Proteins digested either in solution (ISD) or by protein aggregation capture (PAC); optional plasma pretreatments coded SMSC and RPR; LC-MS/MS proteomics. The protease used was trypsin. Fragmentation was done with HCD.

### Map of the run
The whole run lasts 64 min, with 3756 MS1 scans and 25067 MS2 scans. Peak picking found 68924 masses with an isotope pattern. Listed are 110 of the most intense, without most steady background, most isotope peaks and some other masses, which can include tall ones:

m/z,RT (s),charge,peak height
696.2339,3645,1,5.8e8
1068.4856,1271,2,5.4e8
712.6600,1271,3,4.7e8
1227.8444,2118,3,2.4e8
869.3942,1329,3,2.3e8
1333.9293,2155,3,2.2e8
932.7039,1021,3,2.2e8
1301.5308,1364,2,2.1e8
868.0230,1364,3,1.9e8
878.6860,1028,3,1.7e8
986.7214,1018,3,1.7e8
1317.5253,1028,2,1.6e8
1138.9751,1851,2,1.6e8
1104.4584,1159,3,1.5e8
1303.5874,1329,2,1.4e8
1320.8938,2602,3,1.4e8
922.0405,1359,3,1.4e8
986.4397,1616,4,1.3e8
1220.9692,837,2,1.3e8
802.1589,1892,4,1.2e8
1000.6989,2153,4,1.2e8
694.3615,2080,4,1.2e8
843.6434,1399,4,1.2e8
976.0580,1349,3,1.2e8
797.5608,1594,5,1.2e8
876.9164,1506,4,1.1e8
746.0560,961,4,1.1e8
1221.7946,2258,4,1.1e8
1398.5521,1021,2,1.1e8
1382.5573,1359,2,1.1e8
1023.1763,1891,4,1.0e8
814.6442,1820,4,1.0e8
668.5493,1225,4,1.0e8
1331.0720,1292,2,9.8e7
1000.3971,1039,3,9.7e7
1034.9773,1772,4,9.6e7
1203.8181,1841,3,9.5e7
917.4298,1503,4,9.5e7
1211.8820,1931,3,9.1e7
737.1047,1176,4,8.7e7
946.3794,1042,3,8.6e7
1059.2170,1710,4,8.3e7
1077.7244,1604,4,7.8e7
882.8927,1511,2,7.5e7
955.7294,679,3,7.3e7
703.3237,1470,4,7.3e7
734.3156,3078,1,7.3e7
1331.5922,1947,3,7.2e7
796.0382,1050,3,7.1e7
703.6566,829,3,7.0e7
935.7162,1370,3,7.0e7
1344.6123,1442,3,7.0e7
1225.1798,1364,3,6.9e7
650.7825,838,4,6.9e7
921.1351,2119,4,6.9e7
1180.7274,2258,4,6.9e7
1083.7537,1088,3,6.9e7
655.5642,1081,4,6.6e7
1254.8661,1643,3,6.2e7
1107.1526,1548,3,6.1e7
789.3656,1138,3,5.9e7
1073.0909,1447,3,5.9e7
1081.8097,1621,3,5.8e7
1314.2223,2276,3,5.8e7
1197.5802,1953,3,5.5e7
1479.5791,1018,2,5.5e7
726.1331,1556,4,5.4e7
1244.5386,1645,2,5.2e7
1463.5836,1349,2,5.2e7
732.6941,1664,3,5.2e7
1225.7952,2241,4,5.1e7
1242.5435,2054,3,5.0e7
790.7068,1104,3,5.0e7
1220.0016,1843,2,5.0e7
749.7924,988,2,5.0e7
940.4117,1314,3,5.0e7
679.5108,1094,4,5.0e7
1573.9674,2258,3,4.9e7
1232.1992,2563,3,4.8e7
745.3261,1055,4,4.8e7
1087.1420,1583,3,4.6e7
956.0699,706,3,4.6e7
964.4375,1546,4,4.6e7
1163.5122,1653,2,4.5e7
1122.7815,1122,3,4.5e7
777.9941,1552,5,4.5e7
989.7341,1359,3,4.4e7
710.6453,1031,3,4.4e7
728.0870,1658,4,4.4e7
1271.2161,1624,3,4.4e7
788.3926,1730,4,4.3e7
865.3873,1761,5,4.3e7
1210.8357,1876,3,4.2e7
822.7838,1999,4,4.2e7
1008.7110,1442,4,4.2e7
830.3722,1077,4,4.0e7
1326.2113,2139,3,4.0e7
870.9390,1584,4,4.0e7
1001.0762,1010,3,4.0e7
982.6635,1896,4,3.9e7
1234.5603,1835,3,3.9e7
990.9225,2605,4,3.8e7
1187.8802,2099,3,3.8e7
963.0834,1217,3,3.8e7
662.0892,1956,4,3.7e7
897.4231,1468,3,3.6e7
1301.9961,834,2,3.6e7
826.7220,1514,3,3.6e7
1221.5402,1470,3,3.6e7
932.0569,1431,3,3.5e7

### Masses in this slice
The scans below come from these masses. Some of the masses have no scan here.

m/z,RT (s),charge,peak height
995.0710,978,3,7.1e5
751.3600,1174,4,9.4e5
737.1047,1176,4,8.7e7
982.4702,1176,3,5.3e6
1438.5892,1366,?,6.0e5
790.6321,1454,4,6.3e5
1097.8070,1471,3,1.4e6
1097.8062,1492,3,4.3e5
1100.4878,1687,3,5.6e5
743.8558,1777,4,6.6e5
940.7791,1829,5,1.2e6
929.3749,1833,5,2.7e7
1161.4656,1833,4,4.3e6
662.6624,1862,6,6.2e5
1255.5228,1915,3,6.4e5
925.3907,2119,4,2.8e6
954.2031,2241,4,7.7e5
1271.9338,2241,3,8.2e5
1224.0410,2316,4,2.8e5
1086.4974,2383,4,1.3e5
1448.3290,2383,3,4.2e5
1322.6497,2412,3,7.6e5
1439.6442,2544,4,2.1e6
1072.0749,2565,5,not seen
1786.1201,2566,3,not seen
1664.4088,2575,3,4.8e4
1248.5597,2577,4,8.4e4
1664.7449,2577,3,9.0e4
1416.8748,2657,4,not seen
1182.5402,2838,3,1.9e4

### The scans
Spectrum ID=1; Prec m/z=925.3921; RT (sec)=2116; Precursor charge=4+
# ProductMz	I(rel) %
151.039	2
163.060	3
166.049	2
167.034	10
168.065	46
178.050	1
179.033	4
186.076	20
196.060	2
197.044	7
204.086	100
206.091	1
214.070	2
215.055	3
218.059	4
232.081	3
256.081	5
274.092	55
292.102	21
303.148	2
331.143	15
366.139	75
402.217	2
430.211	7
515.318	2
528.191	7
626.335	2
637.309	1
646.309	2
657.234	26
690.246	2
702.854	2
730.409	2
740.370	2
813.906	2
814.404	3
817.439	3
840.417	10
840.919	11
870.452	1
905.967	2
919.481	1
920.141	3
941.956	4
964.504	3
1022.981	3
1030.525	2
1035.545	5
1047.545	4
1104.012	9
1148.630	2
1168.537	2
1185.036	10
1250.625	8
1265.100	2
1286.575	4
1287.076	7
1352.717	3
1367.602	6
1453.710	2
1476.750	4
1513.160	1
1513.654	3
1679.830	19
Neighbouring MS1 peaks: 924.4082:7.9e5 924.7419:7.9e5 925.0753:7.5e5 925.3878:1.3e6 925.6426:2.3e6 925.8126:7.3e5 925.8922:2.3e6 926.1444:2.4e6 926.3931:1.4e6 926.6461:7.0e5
Labelled peaks:
mz,ion
1047.545,y9
218.059,b2
331.143,b3
430.211,b4
626.335,b6
1030.525,y9-NH3
303.148,a3
402.217,a4
168.065,ox HexNAc-2H2O
186.076,ox HexNAc-H2O
204.086,ox HexNAc
274.092,ox NeuAc-H2O
292.102,ox NeuAc
366.139,ox HexHexNAc
528.191,ox Hex2HexNAc
657.234,ox HexHexNAcNeuAc
840.417,Y1++
941.956,Y2++
1022.981,Y3++
1104.012,Y4++
1185.036,Y5++
1476.750,Y0
1679.830,Y1
840.919,Y1++ isotope
Putative IDs: {"C[+57.0215]GLVPVLAENYNK carrying about 2222 Da of N-glycan of unsettled composition": "fairly confident, 90%"}

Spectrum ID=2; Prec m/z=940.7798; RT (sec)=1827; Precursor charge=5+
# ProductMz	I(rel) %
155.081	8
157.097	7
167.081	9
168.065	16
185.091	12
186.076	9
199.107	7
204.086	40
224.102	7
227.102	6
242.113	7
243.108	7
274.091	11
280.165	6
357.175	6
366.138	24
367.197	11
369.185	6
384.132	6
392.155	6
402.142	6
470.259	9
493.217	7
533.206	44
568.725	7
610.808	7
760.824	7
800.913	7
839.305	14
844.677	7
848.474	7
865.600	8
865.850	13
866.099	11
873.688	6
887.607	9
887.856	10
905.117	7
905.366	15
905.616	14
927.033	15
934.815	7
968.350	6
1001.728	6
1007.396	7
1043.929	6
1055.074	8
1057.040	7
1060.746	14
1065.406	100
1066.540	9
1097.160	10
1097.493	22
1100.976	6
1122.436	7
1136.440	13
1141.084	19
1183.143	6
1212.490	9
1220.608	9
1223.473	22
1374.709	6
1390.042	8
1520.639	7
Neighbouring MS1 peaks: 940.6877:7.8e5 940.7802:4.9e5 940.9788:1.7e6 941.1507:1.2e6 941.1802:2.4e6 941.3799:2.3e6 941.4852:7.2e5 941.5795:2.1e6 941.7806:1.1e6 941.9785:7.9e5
Labelled peaks:
mz,ion
493.217,y4
839.305,y7
968.350,y8
1065.406,y9
533.206,y9++
1136.440,y10
568.725,y10++
1223.473,y11
1520.639,y14
760.824,y14++
369.185,b3
1043.929,b16++
844.677,b20+++
873.688,b21+++
1390.042,b22++
927.033,b22+++
1007.396,b25+++
1060.746,b26+++
1212.490,b31+++
155.081,int PG
157.097,int PS-CO
167.081,int PS-H2O
185.091,int PS
199.107,int PE-CO
224.102,int PGS-H2O
227.102,int PE
242.113,int PGS
402.142,int SC[+57.0215]PG
Putative IDs: {"RPDFC[+57.0215]PFQC[+57.0215]PAH[+57.0215]SHYELC[+57.0215]GDSC[+57.0215]PGSC[+57.0215]PSLSAPEGC[+57.0215]ESAC[+57.0215]R": "doubtful, 15%", "RPDFC[+57.0215]PFQC[+57.0215]PAHSH[+57.0215]YELC[+57.0215]GDSC[+57.0215]PGSC[+57.0215]PSLSAPEGC[+57.0215]ESAC[+57.0215]R": "doubtful, 15%", "RPDFC[+57.0215]PFQC[+57.0215]PAHSHYE[+57.0215]LC[+57.0215]GDSC[+57.0215]PGSC[+57.0215]PSLSAPEGC[+57.0215]ESAC[+57.0215]R": "doubtful, 5%"}

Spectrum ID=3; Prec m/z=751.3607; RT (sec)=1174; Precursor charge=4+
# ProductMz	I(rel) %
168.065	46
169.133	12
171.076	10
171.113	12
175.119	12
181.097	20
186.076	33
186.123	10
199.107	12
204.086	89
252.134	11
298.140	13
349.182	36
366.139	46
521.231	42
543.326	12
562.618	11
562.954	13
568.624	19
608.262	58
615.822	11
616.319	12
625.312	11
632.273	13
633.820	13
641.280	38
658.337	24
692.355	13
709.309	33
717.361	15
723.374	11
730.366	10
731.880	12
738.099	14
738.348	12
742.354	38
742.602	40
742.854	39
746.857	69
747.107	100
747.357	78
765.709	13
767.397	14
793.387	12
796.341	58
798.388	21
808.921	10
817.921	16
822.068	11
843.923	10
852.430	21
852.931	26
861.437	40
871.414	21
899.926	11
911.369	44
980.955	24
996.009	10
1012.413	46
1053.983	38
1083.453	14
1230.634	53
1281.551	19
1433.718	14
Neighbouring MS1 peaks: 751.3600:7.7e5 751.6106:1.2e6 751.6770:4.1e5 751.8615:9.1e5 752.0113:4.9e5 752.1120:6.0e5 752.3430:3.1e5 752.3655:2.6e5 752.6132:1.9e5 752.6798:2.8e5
Labelled peaks:
mz,ion
175.119,y1
349.182,y3
521.231,y5
608.262,y6
709.309,y7
796.341,y8
911.369,y9
1012.413,y10
1083.453,y11
1281.551,y13
641.280,y13++
633.820,b11++
731.880,b13++
767.397,b14++
817.921,b15++
861.437,b16++
996.009,b19++
632.273,y13-H2O++
808.921,b15-H2O++
852.430,b16-H2O++
852.931,b16-NH3++
746.857,p-H2O++++
747.107,p-NH3++++
171.113,int VA
181.097,int TP-H2O
199.107,int TP
298.140,int PAE
747.357,p-NH3++++ isotope
Putative IDs: {"QEKPAEK[+57.0215]PAETPVATSPTATDSTSGDSSR": "doubtful, 20%", "QEK[+57.0215]PAEKPAETPVATSPTATDSTSGDSSR": "doubtful, 20%", "QE[+57.0215]KPAEKPAETPVATSPTATDSTSGDSSR": "doubtful, 10%", "QEKPAEKPAE[+57.0215]TPVATSPTATDSTSGDSSR": "doubtful, 10%"}

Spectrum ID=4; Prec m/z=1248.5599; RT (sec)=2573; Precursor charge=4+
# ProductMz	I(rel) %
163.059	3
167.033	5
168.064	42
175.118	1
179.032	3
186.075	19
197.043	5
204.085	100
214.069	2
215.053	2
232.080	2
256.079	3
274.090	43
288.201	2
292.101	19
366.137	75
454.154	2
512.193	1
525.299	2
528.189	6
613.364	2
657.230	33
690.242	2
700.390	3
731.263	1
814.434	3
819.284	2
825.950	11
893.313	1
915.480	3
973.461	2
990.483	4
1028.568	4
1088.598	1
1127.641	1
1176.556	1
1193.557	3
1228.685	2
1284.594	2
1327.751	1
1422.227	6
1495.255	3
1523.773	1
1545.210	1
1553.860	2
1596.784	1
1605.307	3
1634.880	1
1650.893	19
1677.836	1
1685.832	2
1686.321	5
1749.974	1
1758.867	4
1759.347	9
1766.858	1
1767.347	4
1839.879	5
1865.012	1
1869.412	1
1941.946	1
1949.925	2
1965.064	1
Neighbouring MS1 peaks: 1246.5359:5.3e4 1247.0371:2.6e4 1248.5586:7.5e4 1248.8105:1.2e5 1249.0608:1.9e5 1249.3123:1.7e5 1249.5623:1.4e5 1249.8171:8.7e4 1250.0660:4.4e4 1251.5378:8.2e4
Labelled peaks:
mz,ion
175.118,y1
288.201,y2
613.364,y5
700.390,y6
814.434,y7
915.480,y8
1028.568,y9
1127.641,y10
1228.685,y11
1327.751,y12
1553.860,y14
1650.893,y15
825.950,y15++
1749.974,y16
1965.064,y18
990.483,b9
973.461,b9-NH3
168.064,ox HexNAc-2H2O
186.075,ox HexNAc-H2O
204.085,ox HexNAc
274.090,ox NeuAc-H2O
292.101,ox NeuAc
366.137,ox HexHexNAc
512.193,ox HexHexNAcFuc
528.189,ox Hex2HexNAc
657.230,ox HexHexNAcNeuAc
1422.227,Y1++
1495.255,Y1+Fuc++
1523.773,Y2++
1596.784,Y2+Fuc++
1685.832,Y4++
1766.858,Y5++
525.299,int PITNV
1686.321,Y4++ isotope
1767.347,Y5++ isotope
Putative IDs: {"SN[+2350.8304]YTPITNVPPEVTVLTNSPVELR": "fairly confident, 90%"}

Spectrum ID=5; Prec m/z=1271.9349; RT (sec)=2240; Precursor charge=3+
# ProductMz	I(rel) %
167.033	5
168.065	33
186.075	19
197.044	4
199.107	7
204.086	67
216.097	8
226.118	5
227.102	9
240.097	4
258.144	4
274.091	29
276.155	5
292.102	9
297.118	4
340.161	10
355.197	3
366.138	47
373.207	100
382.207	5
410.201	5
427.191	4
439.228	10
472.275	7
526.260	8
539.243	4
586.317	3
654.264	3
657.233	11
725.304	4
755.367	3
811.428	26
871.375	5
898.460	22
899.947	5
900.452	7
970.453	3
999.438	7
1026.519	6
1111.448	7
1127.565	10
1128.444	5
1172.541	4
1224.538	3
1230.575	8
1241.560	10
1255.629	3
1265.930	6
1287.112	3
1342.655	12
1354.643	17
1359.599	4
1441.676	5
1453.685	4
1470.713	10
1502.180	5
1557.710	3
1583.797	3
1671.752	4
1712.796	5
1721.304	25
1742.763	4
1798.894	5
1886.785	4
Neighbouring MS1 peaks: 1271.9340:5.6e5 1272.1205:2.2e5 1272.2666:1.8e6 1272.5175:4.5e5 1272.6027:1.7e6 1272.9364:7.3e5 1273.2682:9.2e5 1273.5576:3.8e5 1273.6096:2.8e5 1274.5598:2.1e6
Labelled peaks:
mz,ion
276.155,y2
373.207,y3
472.275,y4
586.317,y5
811.428,y7
898.460,y8
1026.519,y9
1127.565,y10
1255.629,y11
1342.655,y12
1470.713,y13
1583.797,y14
1798.894,y16
899.947,y16++
1230.575,y23++
1287.112,y24++
871.375,b8
999.438,b9
1241.560,b11
1354.643,b12
1441.676,b13
1742.763,b16
258.144,y2-H2O
355.197,y3-H2O
1453.685,y13-NH3
240.097,b2-NH3
297.118,b3-NH3
410.201,b4-NH3
539.243,b5-NH3
725.304,b7-NH3
1111.448,b10-NH3
1224.538,b11-NH3
1265.930,p-H2O+++
199.107,int PE-CO
216.097,int SQ
226.118,int PQ
227.102,int PE
340.161,int PQN
427.191,int SPQN
439.228,int PQNV
900.452,y16++ isotope
Putative IDs: {"QQGLEDAEQELLSDDASSVSQIQSQTQSPQNVPEK": "confident, 99%"}

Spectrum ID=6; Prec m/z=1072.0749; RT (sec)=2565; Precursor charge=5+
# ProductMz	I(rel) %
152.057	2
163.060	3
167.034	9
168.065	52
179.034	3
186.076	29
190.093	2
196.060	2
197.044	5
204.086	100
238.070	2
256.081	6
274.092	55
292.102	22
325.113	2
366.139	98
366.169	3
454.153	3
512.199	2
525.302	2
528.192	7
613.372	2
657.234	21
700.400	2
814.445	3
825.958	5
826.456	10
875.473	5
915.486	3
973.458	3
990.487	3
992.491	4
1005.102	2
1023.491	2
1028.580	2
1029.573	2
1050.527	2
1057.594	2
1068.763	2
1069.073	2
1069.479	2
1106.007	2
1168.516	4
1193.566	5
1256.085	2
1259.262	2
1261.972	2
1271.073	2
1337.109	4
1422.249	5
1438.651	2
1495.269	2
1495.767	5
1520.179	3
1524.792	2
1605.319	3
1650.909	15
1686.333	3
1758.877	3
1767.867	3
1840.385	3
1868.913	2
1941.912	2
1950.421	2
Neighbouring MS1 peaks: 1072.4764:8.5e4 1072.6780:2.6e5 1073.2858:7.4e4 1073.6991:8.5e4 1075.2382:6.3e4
Labelled peaks:
mz,ion
613.372,y5
700.400,y6
814.445,y7
915.486,y8
1028.580,y9
1650.909,y15
825.958,y15++
990.487,b9
973.458,b9-NH3
1495.767,b14-H2O
168.065,ox HexNAc-2H2O
186.076,ox HexNAc-H2O
204.086,ox HexNAc
274.092,ox NeuAc-H2O
292.102,ox NeuAc
366.139,ox HexHexNAc
512.199,ox HexHexNAcFuc
528.192,ox Hex2HexNAc
657.234,ox HexHexNAcNeuAc
1422.249,Y1++
1495.269,Y1+Fuc++
525.302,int PITNV
826.456,y15++ isotope
Putative IDs: {"SN[+2715.9626]YTPITNVPPEVTVLTNSPVELR": "fairly confident, 90%"}

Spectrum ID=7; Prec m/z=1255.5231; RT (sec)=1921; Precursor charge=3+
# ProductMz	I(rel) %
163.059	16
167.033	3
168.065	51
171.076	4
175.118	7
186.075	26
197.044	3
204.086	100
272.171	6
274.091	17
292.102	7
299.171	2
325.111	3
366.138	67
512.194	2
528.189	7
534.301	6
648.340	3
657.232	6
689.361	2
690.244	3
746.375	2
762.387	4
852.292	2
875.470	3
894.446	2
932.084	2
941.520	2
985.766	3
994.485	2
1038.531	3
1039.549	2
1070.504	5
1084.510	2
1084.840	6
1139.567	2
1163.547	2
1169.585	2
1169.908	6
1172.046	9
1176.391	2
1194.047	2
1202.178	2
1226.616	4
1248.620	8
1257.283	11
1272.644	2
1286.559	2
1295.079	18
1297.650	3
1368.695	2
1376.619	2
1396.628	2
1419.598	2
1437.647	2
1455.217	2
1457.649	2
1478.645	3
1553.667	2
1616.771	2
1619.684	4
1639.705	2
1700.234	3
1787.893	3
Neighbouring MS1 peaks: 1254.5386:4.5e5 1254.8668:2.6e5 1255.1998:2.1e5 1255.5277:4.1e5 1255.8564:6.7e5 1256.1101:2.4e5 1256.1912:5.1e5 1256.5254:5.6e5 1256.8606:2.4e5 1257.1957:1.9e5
Labelled peaks: -
Putative IDs: unknown

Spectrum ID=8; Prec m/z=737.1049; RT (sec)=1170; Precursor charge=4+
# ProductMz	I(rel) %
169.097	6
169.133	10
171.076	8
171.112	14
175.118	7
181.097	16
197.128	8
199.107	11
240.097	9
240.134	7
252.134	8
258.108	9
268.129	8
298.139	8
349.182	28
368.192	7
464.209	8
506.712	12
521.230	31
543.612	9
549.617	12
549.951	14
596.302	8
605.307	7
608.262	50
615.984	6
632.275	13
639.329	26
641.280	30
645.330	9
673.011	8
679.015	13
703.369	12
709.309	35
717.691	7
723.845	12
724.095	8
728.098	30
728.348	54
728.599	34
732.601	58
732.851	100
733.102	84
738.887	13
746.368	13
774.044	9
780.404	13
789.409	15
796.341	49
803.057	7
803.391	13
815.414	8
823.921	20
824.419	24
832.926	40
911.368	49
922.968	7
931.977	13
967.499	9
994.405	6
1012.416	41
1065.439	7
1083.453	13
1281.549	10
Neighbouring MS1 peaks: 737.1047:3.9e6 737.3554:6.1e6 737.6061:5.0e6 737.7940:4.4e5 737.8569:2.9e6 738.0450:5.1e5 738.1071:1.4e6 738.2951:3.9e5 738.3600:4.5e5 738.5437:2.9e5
Labelled peaks:
mz,ion
175.118,y1
349.182,y3
464.209,y4
521.230,y5
608.262,y6
709.309,y7
796.341,y8
911.368,y9
1012.416,y10
506.712,y10++
1083.453,y11
1281.549,y13
641.280,y13++
258.108,b2
605.307,b11++
703.369,b13++
738.887,b14++
789.409,b15++
832.926,b16++
931.977,b18++
967.499,b19++
645.330,b19+++
679.015,b20+++
746.368,b22+++
994.405,y10-H2O
1065.439,y11-H2O
632.275,y13-H2O++
240.097,b2-H2O
368.192,b3-H2O
596.302,b11-H2O++
780.404,b15-H2O++
823.921,b16-H2O++
824.419,b16-NH3++
922.968,b18-H2O++
732.601,p-H2O++++
732.851,p-NH3++++
169.097,int PA
169.133,int PV-CO
171.112,int VA
181.097,int TP-H2O
197.128,int PV
199.107,int TP
298.139,int PAE
733.102,p-NH3++++ isotope
Putative IDs: {"QEKPAEKPAETPVATSPTATDSTSGDSSR": "confident, 99%"}

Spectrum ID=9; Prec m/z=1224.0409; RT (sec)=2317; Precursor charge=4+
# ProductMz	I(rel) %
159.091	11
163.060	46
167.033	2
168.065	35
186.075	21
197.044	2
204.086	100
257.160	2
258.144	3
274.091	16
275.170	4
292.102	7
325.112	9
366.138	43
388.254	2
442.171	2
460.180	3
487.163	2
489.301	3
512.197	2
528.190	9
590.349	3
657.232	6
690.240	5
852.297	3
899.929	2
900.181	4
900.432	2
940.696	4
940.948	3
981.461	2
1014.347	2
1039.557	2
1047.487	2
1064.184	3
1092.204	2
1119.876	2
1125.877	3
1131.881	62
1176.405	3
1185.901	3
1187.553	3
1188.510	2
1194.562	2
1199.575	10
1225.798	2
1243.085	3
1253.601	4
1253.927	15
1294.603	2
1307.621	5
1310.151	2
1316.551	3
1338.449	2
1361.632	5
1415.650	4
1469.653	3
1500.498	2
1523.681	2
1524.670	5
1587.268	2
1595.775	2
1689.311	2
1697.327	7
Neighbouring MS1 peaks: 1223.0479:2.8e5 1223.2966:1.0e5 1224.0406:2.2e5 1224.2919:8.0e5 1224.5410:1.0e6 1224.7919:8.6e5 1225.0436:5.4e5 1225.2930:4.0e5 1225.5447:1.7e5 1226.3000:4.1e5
Labelled peaks:
mz,ion
275.170,y2
388.254,y3
489.301,y4
590.349,y5
460.180,b4
1316.551,b11
1047.487,b18++
1194.562,b20++
257.160,y2-H2O
258.144,y2-NH3
442.171,b4-H2O
168.065,ox HexNAc-2H2O
186.075,ox HexNAc-H2O
204.086,ox HexNAc
366.138,ox HexHexNAc
528.190,ox Hex2HexNAc
899.929,Y2++++
1064.184,Y0+++
1131.881,Y1+++
1199.575,Y2+++
1253.601,Y3+++
1361.632,Y5+++
1595.775,Y0++
1697.327,Y1++
159.091,immonium W
900.181,Y2++++ isotope
900.432,Y2++++ 2nd isotope
1253.927,Y3+++ isotope
Putative IDs: {"DTWGLSDEHFQPRPEAVQFFNVTTLQK with an N-glycan of about 1703 Da, composition not settled": "fairly confident, 90%"}

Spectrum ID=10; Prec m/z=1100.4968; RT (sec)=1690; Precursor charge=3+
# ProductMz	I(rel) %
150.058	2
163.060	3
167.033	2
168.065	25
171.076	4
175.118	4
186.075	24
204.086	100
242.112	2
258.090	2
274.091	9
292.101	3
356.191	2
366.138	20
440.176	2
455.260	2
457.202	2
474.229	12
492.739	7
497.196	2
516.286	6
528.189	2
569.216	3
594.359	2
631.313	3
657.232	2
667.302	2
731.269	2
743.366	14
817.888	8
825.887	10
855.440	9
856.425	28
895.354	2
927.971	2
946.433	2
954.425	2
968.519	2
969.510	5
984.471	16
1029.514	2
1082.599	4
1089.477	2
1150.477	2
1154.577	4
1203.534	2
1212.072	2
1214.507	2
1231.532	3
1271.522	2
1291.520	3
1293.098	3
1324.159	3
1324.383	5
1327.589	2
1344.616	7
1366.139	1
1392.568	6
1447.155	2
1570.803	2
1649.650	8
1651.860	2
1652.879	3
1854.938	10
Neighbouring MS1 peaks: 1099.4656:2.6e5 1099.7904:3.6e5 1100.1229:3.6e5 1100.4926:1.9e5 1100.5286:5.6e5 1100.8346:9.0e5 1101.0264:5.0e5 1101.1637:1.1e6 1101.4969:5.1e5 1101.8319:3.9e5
Labelled peaks: -
Putative IDs: no reliable match

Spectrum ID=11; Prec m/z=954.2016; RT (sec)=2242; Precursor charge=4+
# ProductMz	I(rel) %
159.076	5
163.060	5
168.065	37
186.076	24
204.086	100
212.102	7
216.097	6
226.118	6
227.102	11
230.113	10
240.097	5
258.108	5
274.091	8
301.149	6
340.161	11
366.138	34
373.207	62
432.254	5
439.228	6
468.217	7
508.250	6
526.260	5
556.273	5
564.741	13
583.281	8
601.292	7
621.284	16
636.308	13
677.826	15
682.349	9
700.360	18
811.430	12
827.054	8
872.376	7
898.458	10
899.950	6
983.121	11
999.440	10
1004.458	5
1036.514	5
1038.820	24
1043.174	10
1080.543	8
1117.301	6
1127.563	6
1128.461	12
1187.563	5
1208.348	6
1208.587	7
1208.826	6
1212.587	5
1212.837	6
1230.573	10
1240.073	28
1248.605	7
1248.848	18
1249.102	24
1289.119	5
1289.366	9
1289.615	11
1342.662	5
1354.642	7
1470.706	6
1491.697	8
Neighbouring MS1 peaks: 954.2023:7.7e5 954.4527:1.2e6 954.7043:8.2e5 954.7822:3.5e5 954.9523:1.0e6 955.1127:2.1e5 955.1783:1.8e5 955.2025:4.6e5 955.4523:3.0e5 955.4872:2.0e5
The same neutral mass as scan 5, at another charge and at about the same time. Recurring here: that scan's y3, y7, y8, y10, y12, y13, y16++ and y23++.
Labelled peaks:
mz,ion
373.207,y3
811.430,y7
898.458,y8
1127.563,y10
1342.662,y12
1470.706,y13
899.950,y16++
1036.514,y19++
1230.573,y23++
556.273,b5
999.440,b9
1128.461,b10
1354.642,b12
240.097,b2-NH3
340.161,int PQN
439.228,int PQNV
Putative IDs: {"QQGLEDAEQELLSDDASSVSQIQSQTQSPQNVPEK": "fairly confident, 90%"}

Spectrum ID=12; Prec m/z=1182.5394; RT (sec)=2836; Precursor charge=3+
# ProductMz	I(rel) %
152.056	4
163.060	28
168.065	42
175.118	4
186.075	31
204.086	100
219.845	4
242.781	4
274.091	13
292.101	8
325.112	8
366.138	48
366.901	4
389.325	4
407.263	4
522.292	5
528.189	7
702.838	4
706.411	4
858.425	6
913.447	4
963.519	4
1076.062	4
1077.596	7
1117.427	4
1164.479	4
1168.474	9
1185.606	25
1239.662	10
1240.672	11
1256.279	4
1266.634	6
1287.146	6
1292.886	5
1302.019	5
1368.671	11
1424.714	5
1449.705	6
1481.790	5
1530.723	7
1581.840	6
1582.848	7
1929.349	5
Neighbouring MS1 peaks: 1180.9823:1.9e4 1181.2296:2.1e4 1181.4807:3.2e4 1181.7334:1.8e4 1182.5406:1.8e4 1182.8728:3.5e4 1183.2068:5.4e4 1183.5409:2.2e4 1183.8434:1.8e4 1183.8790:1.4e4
Labelled peaks:
mz,ion
407.263,y3
522.292,y4
706.411,y6
963.519,y8
1239.662,y10
1581.840,y13
168.065,ox HexNAc-2H2O
186.075,ox HexNAc-H2O
204.086,ox HexNAc
366.138,ox HexHexNAc
528.189,ox Hex2HexNAc
858.425,Y2+++
1185.606,Y1++
1287.146,Y2++
1240.672,y10 isotope
1582.848,y13 isotope
Putative IDs: {"TGEANLTQIYLQEALDFIK carrying about 1378 Da of N-glycan of unsettled composition": "fairly confident, 90%"}

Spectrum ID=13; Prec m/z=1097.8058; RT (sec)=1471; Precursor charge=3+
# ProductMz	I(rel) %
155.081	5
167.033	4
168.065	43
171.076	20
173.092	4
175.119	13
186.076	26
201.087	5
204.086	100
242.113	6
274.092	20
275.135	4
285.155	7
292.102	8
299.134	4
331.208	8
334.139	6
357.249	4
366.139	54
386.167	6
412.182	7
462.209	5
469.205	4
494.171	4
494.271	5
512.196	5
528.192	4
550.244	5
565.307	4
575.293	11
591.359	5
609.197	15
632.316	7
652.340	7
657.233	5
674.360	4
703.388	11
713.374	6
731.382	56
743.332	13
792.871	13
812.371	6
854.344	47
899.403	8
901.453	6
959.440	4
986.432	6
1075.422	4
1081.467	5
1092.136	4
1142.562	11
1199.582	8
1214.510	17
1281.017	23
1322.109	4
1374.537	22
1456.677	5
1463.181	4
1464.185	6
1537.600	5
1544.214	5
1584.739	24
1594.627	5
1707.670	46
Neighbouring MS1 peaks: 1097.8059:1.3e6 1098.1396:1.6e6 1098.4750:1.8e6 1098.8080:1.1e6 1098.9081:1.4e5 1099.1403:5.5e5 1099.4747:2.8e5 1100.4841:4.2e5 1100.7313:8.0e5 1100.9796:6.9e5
Labelled peaks:
mz,ion
175.119,y1
331.208,y3
494.271,y4
565.307,y5
652.340,y6
812.371,y7
899.403,y8
986.432,y9
550.244,y10++
1214.510,y11
1374.537,y12
1537.600,y13
1594.627,y14
1707.670,y15
854.344,y15++
1075.422,y20++
1281.017,y24++
155.081,b2
462.209,b5
575.293,b6
632.316,b7
731.382,b8
901.453,b10
1142.562,b12
1199.582,b13
1456.677,b16
1584.739,b17
792.871,b17++
959.440,b20++
1081.467,y10-H2O
713.374,b8-H2O
703.388,a8
1092.136,p-NH3+++
171.076,int P[+15.9949]G
173.092,int P[+15.9949]S-CO
201.087,int P[+15.9949]S
242.113,int P[+15.9949]Q
299.134,int GP[+15.9949]Q
334.139,int P[+15.9949]GY
386.167,int QGP[+15.9949]S
412.182,int P[+15.9949]GP[+15.9949]Q
469.205,int P[+15.9949]GP[+15.9949]QG
494.171,int P[+15.9949]GYC[+57.0215]
609.197,int P[+15.9949]GYC[+57.0215]D
Putative IDs: {"GPP[+15.9949]GHLGVP[+15.9949]GP[+15.9949]QGP[+15.9949]SGQP[+15.9949]GYC[+57.0215]DP[+15.9949]SSC[+57.0215]SAYGVR": "leaning, 65%", "GP[+15.9949]PGHLGVP[+15.9949]GP[+15.9949]QGP[+15.9949]SGQP[+15.9949]GYC[+57.0215]DP[+15.9949]SSC[+57.0215]SAYGVR": "doubtful, 5%"}

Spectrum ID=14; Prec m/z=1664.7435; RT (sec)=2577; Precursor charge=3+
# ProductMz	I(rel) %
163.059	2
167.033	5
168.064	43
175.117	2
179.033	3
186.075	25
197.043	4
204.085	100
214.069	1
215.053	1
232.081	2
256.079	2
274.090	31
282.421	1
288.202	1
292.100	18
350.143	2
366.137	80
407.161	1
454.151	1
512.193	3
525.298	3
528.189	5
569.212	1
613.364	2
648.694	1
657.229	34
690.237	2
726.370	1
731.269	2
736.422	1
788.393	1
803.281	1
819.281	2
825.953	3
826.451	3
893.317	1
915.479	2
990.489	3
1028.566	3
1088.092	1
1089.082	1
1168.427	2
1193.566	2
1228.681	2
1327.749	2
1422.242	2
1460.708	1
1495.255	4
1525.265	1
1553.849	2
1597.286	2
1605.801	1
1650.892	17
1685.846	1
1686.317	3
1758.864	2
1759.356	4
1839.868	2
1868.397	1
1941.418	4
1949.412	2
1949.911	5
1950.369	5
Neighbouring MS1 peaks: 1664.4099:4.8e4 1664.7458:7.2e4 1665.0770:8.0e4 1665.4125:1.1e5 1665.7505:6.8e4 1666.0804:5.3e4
Labelled peaks:
mz,ion
175.117,y1
288.202,y2
613.364,y5
915.479,y8
1028.566,y9
1228.681,y11
1327.749,y12
1553.849,y14
1650.892,y15
825.953,y15++
1088.092,y20++
990.489,b9
168.064,ox HexNAc-2H2O
186.075,ox HexNAc-H2O
204.085,ox HexNAc
274.090,ox NeuAc-H2O
292.100,ox NeuAc
366.137,ox HexHexNAc
512.193,ox HexHexNAcFuc
528.189,ox Hex2HexNAc
657.229,ox HexHexNAcNeuAc
1422.242,Y1++
1495.255,Y1+Fuc++
1685.846,Y4++
525.298,int PITNV
826.451,y15++ isotope
Putative IDs: {"SN[+2350.8304]YTPITNVPPEVTVLTNSPVELR isolated at M+1": "fairly confident, 90%"}

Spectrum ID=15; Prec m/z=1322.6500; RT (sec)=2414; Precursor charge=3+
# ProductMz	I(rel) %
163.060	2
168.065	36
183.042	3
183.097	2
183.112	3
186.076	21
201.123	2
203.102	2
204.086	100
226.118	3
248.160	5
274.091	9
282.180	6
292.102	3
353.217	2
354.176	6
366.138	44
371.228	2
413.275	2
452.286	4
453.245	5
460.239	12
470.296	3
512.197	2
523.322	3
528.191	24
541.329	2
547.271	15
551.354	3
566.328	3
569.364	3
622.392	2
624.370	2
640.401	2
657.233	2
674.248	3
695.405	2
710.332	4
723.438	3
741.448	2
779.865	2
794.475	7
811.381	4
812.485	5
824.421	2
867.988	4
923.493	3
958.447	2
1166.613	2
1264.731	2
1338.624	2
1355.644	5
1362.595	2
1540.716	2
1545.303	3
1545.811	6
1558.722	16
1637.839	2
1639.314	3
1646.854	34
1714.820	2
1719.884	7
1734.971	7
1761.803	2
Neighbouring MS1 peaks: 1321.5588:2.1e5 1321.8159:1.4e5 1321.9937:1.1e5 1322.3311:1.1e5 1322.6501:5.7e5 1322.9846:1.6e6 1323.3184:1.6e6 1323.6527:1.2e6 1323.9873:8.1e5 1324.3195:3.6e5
Labelled peaks:
mz,ion
248.160,y2
460.239,y4
547.271,y5
710.332,y6
811.381,y7
958.447,y8
1355.644,y12
201.123,b2
413.275,b4
470.296,b5
569.364,b6
640.401,b7
741.448,b8
812.485,b9
1264.731,b13
1734.971,b18
1338.624,y12-NH3
183.112,b2-H2O
282.180,b3-H2O
452.286,b5-H2O
551.354,b6-H2O
622.392,b7-H2O
723.438,b8-H2O
794.475,b9-H2O
168.065,ox HexNAc-2H2O
186.076,ox HexNAc-H2O
204.086,ox HexNAc
366.138,ox HexHexNAc
512.197,ox HexHexNAcFuc
528.191,ox Hex2HexNAc
1545.303,Y0++
1646.854,Y1++
1719.884,Y1+Fuc++
226.118,int PQ
353.217,int GVPV
354.176,int PQQ
371.228,int TVLG
453.245,int PQQV
566.328,int PQQVL
1545.811,Y0++ isotope
Putative IDs: {"VTVLGVATAPQQVLSNGVPVSNFTYSPDTK with an N-glycan of about 876 Da, composition not settled": "fairly confident, 90%"}

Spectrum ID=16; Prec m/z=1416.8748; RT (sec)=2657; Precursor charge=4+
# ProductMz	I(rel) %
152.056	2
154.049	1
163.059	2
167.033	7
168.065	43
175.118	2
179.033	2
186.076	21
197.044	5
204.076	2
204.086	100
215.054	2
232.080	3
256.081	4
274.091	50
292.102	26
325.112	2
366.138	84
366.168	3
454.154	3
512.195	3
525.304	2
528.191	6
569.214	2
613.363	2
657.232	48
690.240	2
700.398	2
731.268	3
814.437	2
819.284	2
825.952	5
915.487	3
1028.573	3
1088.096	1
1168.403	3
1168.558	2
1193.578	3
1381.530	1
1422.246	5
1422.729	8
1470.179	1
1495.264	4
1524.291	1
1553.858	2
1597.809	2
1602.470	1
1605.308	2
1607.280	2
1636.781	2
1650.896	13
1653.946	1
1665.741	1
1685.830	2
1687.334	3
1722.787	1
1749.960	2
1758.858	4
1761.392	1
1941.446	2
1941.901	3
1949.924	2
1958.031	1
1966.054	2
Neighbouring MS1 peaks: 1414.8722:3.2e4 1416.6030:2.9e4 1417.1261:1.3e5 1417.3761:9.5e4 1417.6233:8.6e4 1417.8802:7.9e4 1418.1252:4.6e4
Labelled peaks:
mz,ion
175.118,y1
613.363,y5
700.398,y6
814.437,y7
915.487,y8
1028.573,y9
1553.858,y14
1650.896,y15
825.952,y15++
1749.960,y16
1088.096,y20++
168.065,ox HexNAc-2H2O
186.076,ox HexNAc-H2O
204.086,ox HexNAc
274.091,ox NeuAc-H2O
292.102,ox NeuAc
366.138,ox HexHexNAc
512.195,ox HexHexNAcFuc
528.191,ox Hex2HexNAc
657.232,ox HexHexNAcNeuAc
1422.246,Y1++
1495.264,Y1+Fuc++
1685.830,Y4++
525.304,int PITNV
Putative IDs: {"SNYTPITNVPPEVTVLTNSPVELR plus an N-glycan near 3024 Da; its composition is open": "fairly confident, 90%"}

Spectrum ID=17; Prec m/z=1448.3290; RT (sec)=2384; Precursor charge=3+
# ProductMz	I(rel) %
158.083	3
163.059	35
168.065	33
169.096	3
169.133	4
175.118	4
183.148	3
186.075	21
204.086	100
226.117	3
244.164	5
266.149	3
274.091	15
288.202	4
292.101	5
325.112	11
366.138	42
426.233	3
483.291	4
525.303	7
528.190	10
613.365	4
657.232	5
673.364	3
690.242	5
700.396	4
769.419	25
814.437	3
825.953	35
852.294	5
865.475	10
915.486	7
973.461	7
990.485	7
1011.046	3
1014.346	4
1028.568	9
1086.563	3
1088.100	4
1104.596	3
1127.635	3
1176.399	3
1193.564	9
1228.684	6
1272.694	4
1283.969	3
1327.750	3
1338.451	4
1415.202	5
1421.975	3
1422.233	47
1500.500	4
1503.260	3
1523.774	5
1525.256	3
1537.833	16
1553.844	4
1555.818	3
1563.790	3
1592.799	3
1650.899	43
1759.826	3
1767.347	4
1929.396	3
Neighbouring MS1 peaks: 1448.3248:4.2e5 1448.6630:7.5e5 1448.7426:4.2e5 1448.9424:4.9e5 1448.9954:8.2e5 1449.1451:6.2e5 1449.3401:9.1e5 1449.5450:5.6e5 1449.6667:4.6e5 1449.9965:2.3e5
Labelled peaks:
mz,ion
175.118,y1
288.202,y2
613.365,y5
700.396,y6
814.437,y7
915.486,y8
1028.568,y9
1127.635,y10
1228.684,y11
1327.750,y12
1553.844,y14
1650.899,y15
825.953,y15++
1088.100,y20++
990.485,b9
973.461,b9-NH3
168.065,ox HexNAc-2H2O
186.075,ox HexNAc-H2O
204.086,ox HexNAc
366.138,ox HexHexNAc
528.190,ox Hex2HexNAc
1422.233,Y1++
1523.774,Y2++
426.233,int PITN
525.303,int PITNV
Putative IDs: {"SNYTPITNVPPEVTVLTNSPVELR carrying about 1703 Da of N-glycan of unsettled composition": "fairly confident, 90%"}

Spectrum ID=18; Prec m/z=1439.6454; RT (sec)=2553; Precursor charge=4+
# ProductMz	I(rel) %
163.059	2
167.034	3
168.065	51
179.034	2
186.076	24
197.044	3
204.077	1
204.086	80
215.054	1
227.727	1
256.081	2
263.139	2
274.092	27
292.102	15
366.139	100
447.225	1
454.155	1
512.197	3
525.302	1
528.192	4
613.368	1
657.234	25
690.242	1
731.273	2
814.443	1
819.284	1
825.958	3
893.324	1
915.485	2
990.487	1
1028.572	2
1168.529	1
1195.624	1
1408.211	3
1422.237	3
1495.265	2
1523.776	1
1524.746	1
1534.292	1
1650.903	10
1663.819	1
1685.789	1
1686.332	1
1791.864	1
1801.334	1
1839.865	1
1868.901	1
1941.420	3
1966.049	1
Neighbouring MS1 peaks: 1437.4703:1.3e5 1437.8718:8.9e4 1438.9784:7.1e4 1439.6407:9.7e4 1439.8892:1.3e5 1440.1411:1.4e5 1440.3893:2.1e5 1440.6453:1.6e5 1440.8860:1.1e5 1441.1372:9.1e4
Labelled peaks:
mz,ion
613.368,y5
814.443,y7
915.485,y8
1028.572,y9
1650.903,y15
825.958,y15++
990.487,b9
168.065,ox HexNAc-2H2O
186.076,ox HexNAc-H2O
204.086,ox HexNAc
366.139,ox HexHexNAc
512.197,ox HexHexNAcFuc
528.192,ox Hex2HexNAc
1422.237,Y1++
1495.265,Y1+Fuc++
1523.776,Y2++
525.302,int PITNV
Putative IDs: {"SNYTPITNVPPEVTVLTNSPVELR with an N-glycan of about 3115 Da, composition not settled": "fairly confident, 90%"}

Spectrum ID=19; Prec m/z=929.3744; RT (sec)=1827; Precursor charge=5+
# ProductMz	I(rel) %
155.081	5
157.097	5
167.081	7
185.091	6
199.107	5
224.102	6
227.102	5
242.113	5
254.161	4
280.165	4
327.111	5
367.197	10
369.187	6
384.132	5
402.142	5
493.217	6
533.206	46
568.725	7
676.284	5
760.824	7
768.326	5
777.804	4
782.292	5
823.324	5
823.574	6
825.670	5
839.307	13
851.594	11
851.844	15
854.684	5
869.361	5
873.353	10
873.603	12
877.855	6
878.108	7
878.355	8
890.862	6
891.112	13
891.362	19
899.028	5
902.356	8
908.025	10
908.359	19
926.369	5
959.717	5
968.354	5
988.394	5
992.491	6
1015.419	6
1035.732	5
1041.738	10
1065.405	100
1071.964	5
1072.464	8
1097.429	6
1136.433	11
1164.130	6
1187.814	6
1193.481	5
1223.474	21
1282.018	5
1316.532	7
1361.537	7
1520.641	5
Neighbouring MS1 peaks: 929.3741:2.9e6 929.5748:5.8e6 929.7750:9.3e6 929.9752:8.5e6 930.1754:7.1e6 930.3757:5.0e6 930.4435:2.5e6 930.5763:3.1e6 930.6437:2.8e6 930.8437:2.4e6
Labelled peaks:
mz,ion
493.217,y4
782.292,y6
839.307,y7
968.354,y8
1065.405,y9
533.206,y9++
1136.433,y10
568.725,y10++
1223.474,y11
1520.641,y14
760.824,y14++
254.161,b2
369.187,b3
676.284,b5
869.361,b14++
1015.419,b16++
1071.964,b17++
768.326,b18+++
825.670,b20+++
854.684,b21+++
1361.537,b22++
908.025,b22+++
988.394,b25+++
1041.738,b26+++
1193.481,b31+++
155.081,int PG
157.097,int PS-CO
167.081,int PS-H2O
185.091,int PS
199.107,int PE-CO
224.102,int PGS-H2O
227.102,int PE
242.113,int PGS
402.142,int SC[+57.0215]PG
908.359,b22+++ isotope
1072.464,b17++ isotope
Putative IDs: {"RPDFC[+57.0215]PFQC[+57.0215]PAHSHYELC[+57.0215]GDSC[+57.0215]PGSC[+57.0215]PSLSAPEGC[+57.0215]ESAC[+57.0215]R": "fairly confident, 90%"}

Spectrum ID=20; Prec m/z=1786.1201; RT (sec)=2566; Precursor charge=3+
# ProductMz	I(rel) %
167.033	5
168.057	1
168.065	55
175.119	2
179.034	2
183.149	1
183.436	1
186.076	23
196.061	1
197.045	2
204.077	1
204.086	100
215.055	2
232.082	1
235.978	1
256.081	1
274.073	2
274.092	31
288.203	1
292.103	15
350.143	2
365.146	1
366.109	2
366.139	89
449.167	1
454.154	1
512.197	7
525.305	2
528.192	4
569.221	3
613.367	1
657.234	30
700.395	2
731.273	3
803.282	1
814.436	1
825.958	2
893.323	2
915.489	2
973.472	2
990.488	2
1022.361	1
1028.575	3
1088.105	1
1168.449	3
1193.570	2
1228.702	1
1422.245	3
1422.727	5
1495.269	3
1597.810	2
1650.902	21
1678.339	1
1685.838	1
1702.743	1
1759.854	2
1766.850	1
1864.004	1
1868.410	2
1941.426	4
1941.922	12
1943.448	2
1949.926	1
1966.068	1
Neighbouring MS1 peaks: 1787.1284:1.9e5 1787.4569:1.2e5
Labelled peaks:
mz,ion
175.119,y1
288.203,y2
613.367,y5
700.395,y6
814.436,y7
915.489,y8
1028.575,y9
1228.702,y11
1650.902,y15
825.958,y15++
1864.004,y17
1088.105,y20++
365.146,b3
990.488,b9
449.167,b4-NH3
973.472,b9-NH3
168.065,ox HexNAc-2H2O
186.076,ox HexNAc-H2O
204.086,ox HexNAc
274.092,ox NeuAc-H2O
292.103,ox NeuAc
366.139,ox HexHexNAc
512.197,ox HexHexNAcFuc
528.192,ox Hex2HexNAc
657.234,ox HexHexNAcNeuAc
1422.245,Y1++
1495.269,Y1+Fuc++
1685.838,Y4++
1766.850,Y5++
525.305,int PITNV
Putative IDs: {"SN[+2715.9626]YTPITNVPPEVTVLTNSPVELR": "fairly confident, 90%"}

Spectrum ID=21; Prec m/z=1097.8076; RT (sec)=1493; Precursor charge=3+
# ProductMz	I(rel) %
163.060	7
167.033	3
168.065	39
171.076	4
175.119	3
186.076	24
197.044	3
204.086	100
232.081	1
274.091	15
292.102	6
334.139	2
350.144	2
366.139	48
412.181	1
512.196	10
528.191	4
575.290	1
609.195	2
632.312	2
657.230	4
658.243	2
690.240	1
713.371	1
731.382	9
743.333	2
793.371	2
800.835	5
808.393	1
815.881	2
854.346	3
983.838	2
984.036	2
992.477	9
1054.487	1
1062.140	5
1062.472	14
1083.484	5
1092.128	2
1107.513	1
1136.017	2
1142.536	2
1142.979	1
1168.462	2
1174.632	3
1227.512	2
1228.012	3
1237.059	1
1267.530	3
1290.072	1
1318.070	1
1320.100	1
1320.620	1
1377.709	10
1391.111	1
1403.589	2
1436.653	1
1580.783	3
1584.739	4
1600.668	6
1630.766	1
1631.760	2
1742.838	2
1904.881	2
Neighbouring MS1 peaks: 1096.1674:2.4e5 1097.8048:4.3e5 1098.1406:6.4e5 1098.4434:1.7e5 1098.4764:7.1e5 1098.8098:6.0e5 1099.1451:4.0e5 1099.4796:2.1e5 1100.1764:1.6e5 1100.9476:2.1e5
Labelled peaks:
mz,ion
175.119,y1
854.346,y15++
575.290,b6
632.312,b7
731.382,b8
1142.536,b12
1584.739,b17
713.371,b8-H2O
1092.128,p-NH3+++
Putative IDs: {"GPP[+15.9949]GHLGVP[+15.9949]GP[+15.9949]QGP[+15.9949]SGQP[+15.9949]GYC[+57.0215]DP[+15.9949]SSC[+57.0215]SAYGVR": "doubtful, 25%", "GP[+15.9949]PGHLGVP[+15.9949]GP[+15.9949]QGP[+15.9949]SGQP[+15.9949]GYC[+57.0215]DP[+15.9949]SSC[+57.0215]SAYGVR": "doubtful, 15%"}

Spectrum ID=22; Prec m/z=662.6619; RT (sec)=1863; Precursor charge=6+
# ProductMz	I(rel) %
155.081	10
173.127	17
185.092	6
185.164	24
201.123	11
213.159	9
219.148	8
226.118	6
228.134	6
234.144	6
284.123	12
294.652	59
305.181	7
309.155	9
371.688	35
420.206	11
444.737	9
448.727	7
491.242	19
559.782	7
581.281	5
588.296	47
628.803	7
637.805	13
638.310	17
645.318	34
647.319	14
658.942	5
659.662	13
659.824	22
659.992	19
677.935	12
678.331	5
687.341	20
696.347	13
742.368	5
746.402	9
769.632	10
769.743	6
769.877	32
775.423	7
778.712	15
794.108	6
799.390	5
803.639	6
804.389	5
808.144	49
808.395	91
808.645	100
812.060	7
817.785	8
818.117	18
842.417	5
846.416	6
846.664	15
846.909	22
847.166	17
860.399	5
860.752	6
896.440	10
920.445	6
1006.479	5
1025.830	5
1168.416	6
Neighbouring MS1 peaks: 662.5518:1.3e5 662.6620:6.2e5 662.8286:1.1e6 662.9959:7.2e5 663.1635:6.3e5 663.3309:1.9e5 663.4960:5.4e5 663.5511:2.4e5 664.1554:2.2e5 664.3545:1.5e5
Labelled peaks:
mz,ion
234.144,y2
305.181,y3
420.206,y4
491.242,y5
588.296,y6
294.652,y6++
645.318,y7
742.368,y8
371.688,y8++
799.390,y9
896.440,y10
448.727,y10++
581.281,y13++
778.712,y24+++
860.752,y26+++
213.159,b2
444.737,b8++
559.782,b10++
696.347,b13++
769.877,b14++
920.445,b17++
1025.830,b29+++
637.805,b12-H2O++
687.341,b13-H2O++
185.164,a2
659.662,p-H2O^6
659.824,p-NH3^6
155.081,int PG
173.127,int SL-CO
201.123,int SL
226.118,int PQ
284.123,int PAD
309.155,int PGPG
638.310,b12-H2O++ isotope
659.992,p-NH3^6 isotope
Putative IDs: {"LVSNHSLHETSSVFVDSLTKATC[+57.0215]APQHGAPGPGPADASK": "fairly confident, 90%"}

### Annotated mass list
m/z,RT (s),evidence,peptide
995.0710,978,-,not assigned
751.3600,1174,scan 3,QEKPAEK[+57.0215]PAETPVATSPTATDSTSGDSSR (only a guess)
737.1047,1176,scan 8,QEKPAEKPAETPVATSPTATDSTSGDSSR
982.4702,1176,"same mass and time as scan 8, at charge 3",QEKPAEKPAETPVATSPTATDSTSGDSSR
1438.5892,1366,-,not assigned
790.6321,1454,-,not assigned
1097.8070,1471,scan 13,GPP[+15.9949]GHLGVP[+15.9949]GP[+15.9949]QGP[+15.9949]SGQP[+15.9949]GYC[+57.0215]DP[+15.9949]SSC[+57.0215]SAYGVR (uncertain)
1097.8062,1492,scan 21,GPP[+15.9949]GHLGVP[+15.9949]GP[+15.9949]QGP[+15.9949]SGQP[+15.9949]GYC[+57.0215]DP[+15.9949]SSC[+57.0215]SAYGVR (only a guess)
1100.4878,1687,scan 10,not assigned
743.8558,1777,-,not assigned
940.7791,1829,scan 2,RPDFC[+57.0215]PFQC[+57.0215]PAH[+57.0215]SHYELC[+57.0215]GDSC[+57.0215]PGSC[+57.0215]PSLSAPEGC[+57.0215]ESAC[+57.0215]R (only a guess)
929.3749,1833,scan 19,RPDFC[+57.0215]PFQC[+57.0215]PAHSHYELC[+57.0215]GDSC[+57.0215]PGSC[+57.0215]PSLSAPEGC[+57.0215]ESAC[+57.0215]R
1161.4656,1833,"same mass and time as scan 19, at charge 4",RPDFC[+57.0215]PFQC[+57.0215]PAHSHYELC[+57.0215]GDSC[+57.0215]PGSC[+57.0215]PSLSAPEGC[+57.0215]ESAC[+57.0215]R
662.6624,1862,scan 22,LVSNHSLHETSSVFVDSLTKATC[+57.0215]APQHGAPGPGPADASK
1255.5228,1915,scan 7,not assigned
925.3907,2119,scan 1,"C[+57.0215]GLVPVLAENYNK with an N-glycan of about 2222 Da, composition not settled"
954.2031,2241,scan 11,QQGLEDAEQELLSDDASSVSQIQSQTQSPQNVPEK
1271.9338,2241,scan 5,QQGLEDAEQELLSDDASSVSQIQSQTQSPQNVPEK
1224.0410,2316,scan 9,"DTWGLSDEHFQPRPEAVQFFNVTTLQK, glycosylated (about 1703 Da of glycan, composition uncertain)"
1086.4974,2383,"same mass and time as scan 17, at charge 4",SNYTPITNVPPEVTVLTNSPVELR plus an N-glycan near 1703 Da; its composition is open
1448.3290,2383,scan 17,SNYTPITNVPPEVTVLTNSPVELR plus an N-glycan near 1703 Da; its composition is open
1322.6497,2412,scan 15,"VTVLGVATAPQQVLSNGVPVSNFTYSPDTK with an N-glycan of about 876 Da, composition not settled"
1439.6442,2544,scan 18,SNYTPITNVPPEVTVLTNSPVELR carrying about 3115 Da of N-glycan of unsettled composition
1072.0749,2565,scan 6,SN[+2715.9626]YTPITNVPPEVTVLTNSPVELR
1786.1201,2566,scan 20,SN[+2715.9626]YTPITNVPPEVTVLTNSPVELR
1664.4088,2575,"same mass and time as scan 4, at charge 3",SN[+2350.8304]YTPITNVPPEVTVLTNSPVELR
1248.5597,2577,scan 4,SN[+2350.8304]YTPITNVPPEVTVLTNSPVELR
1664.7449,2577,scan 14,SN[+2350.8304]YTPITNVPPEVTVLTNSPVELR isolated at M+1
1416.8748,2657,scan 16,SNYTPITNVPPEVTVLTNSPVELR plus an N-glycan near 3024 Da; its composition is open
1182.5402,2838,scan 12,"TGEANLTQIYLQEALDFIK, glycosylated (about 1378 Da of glycan, composition uncertain)"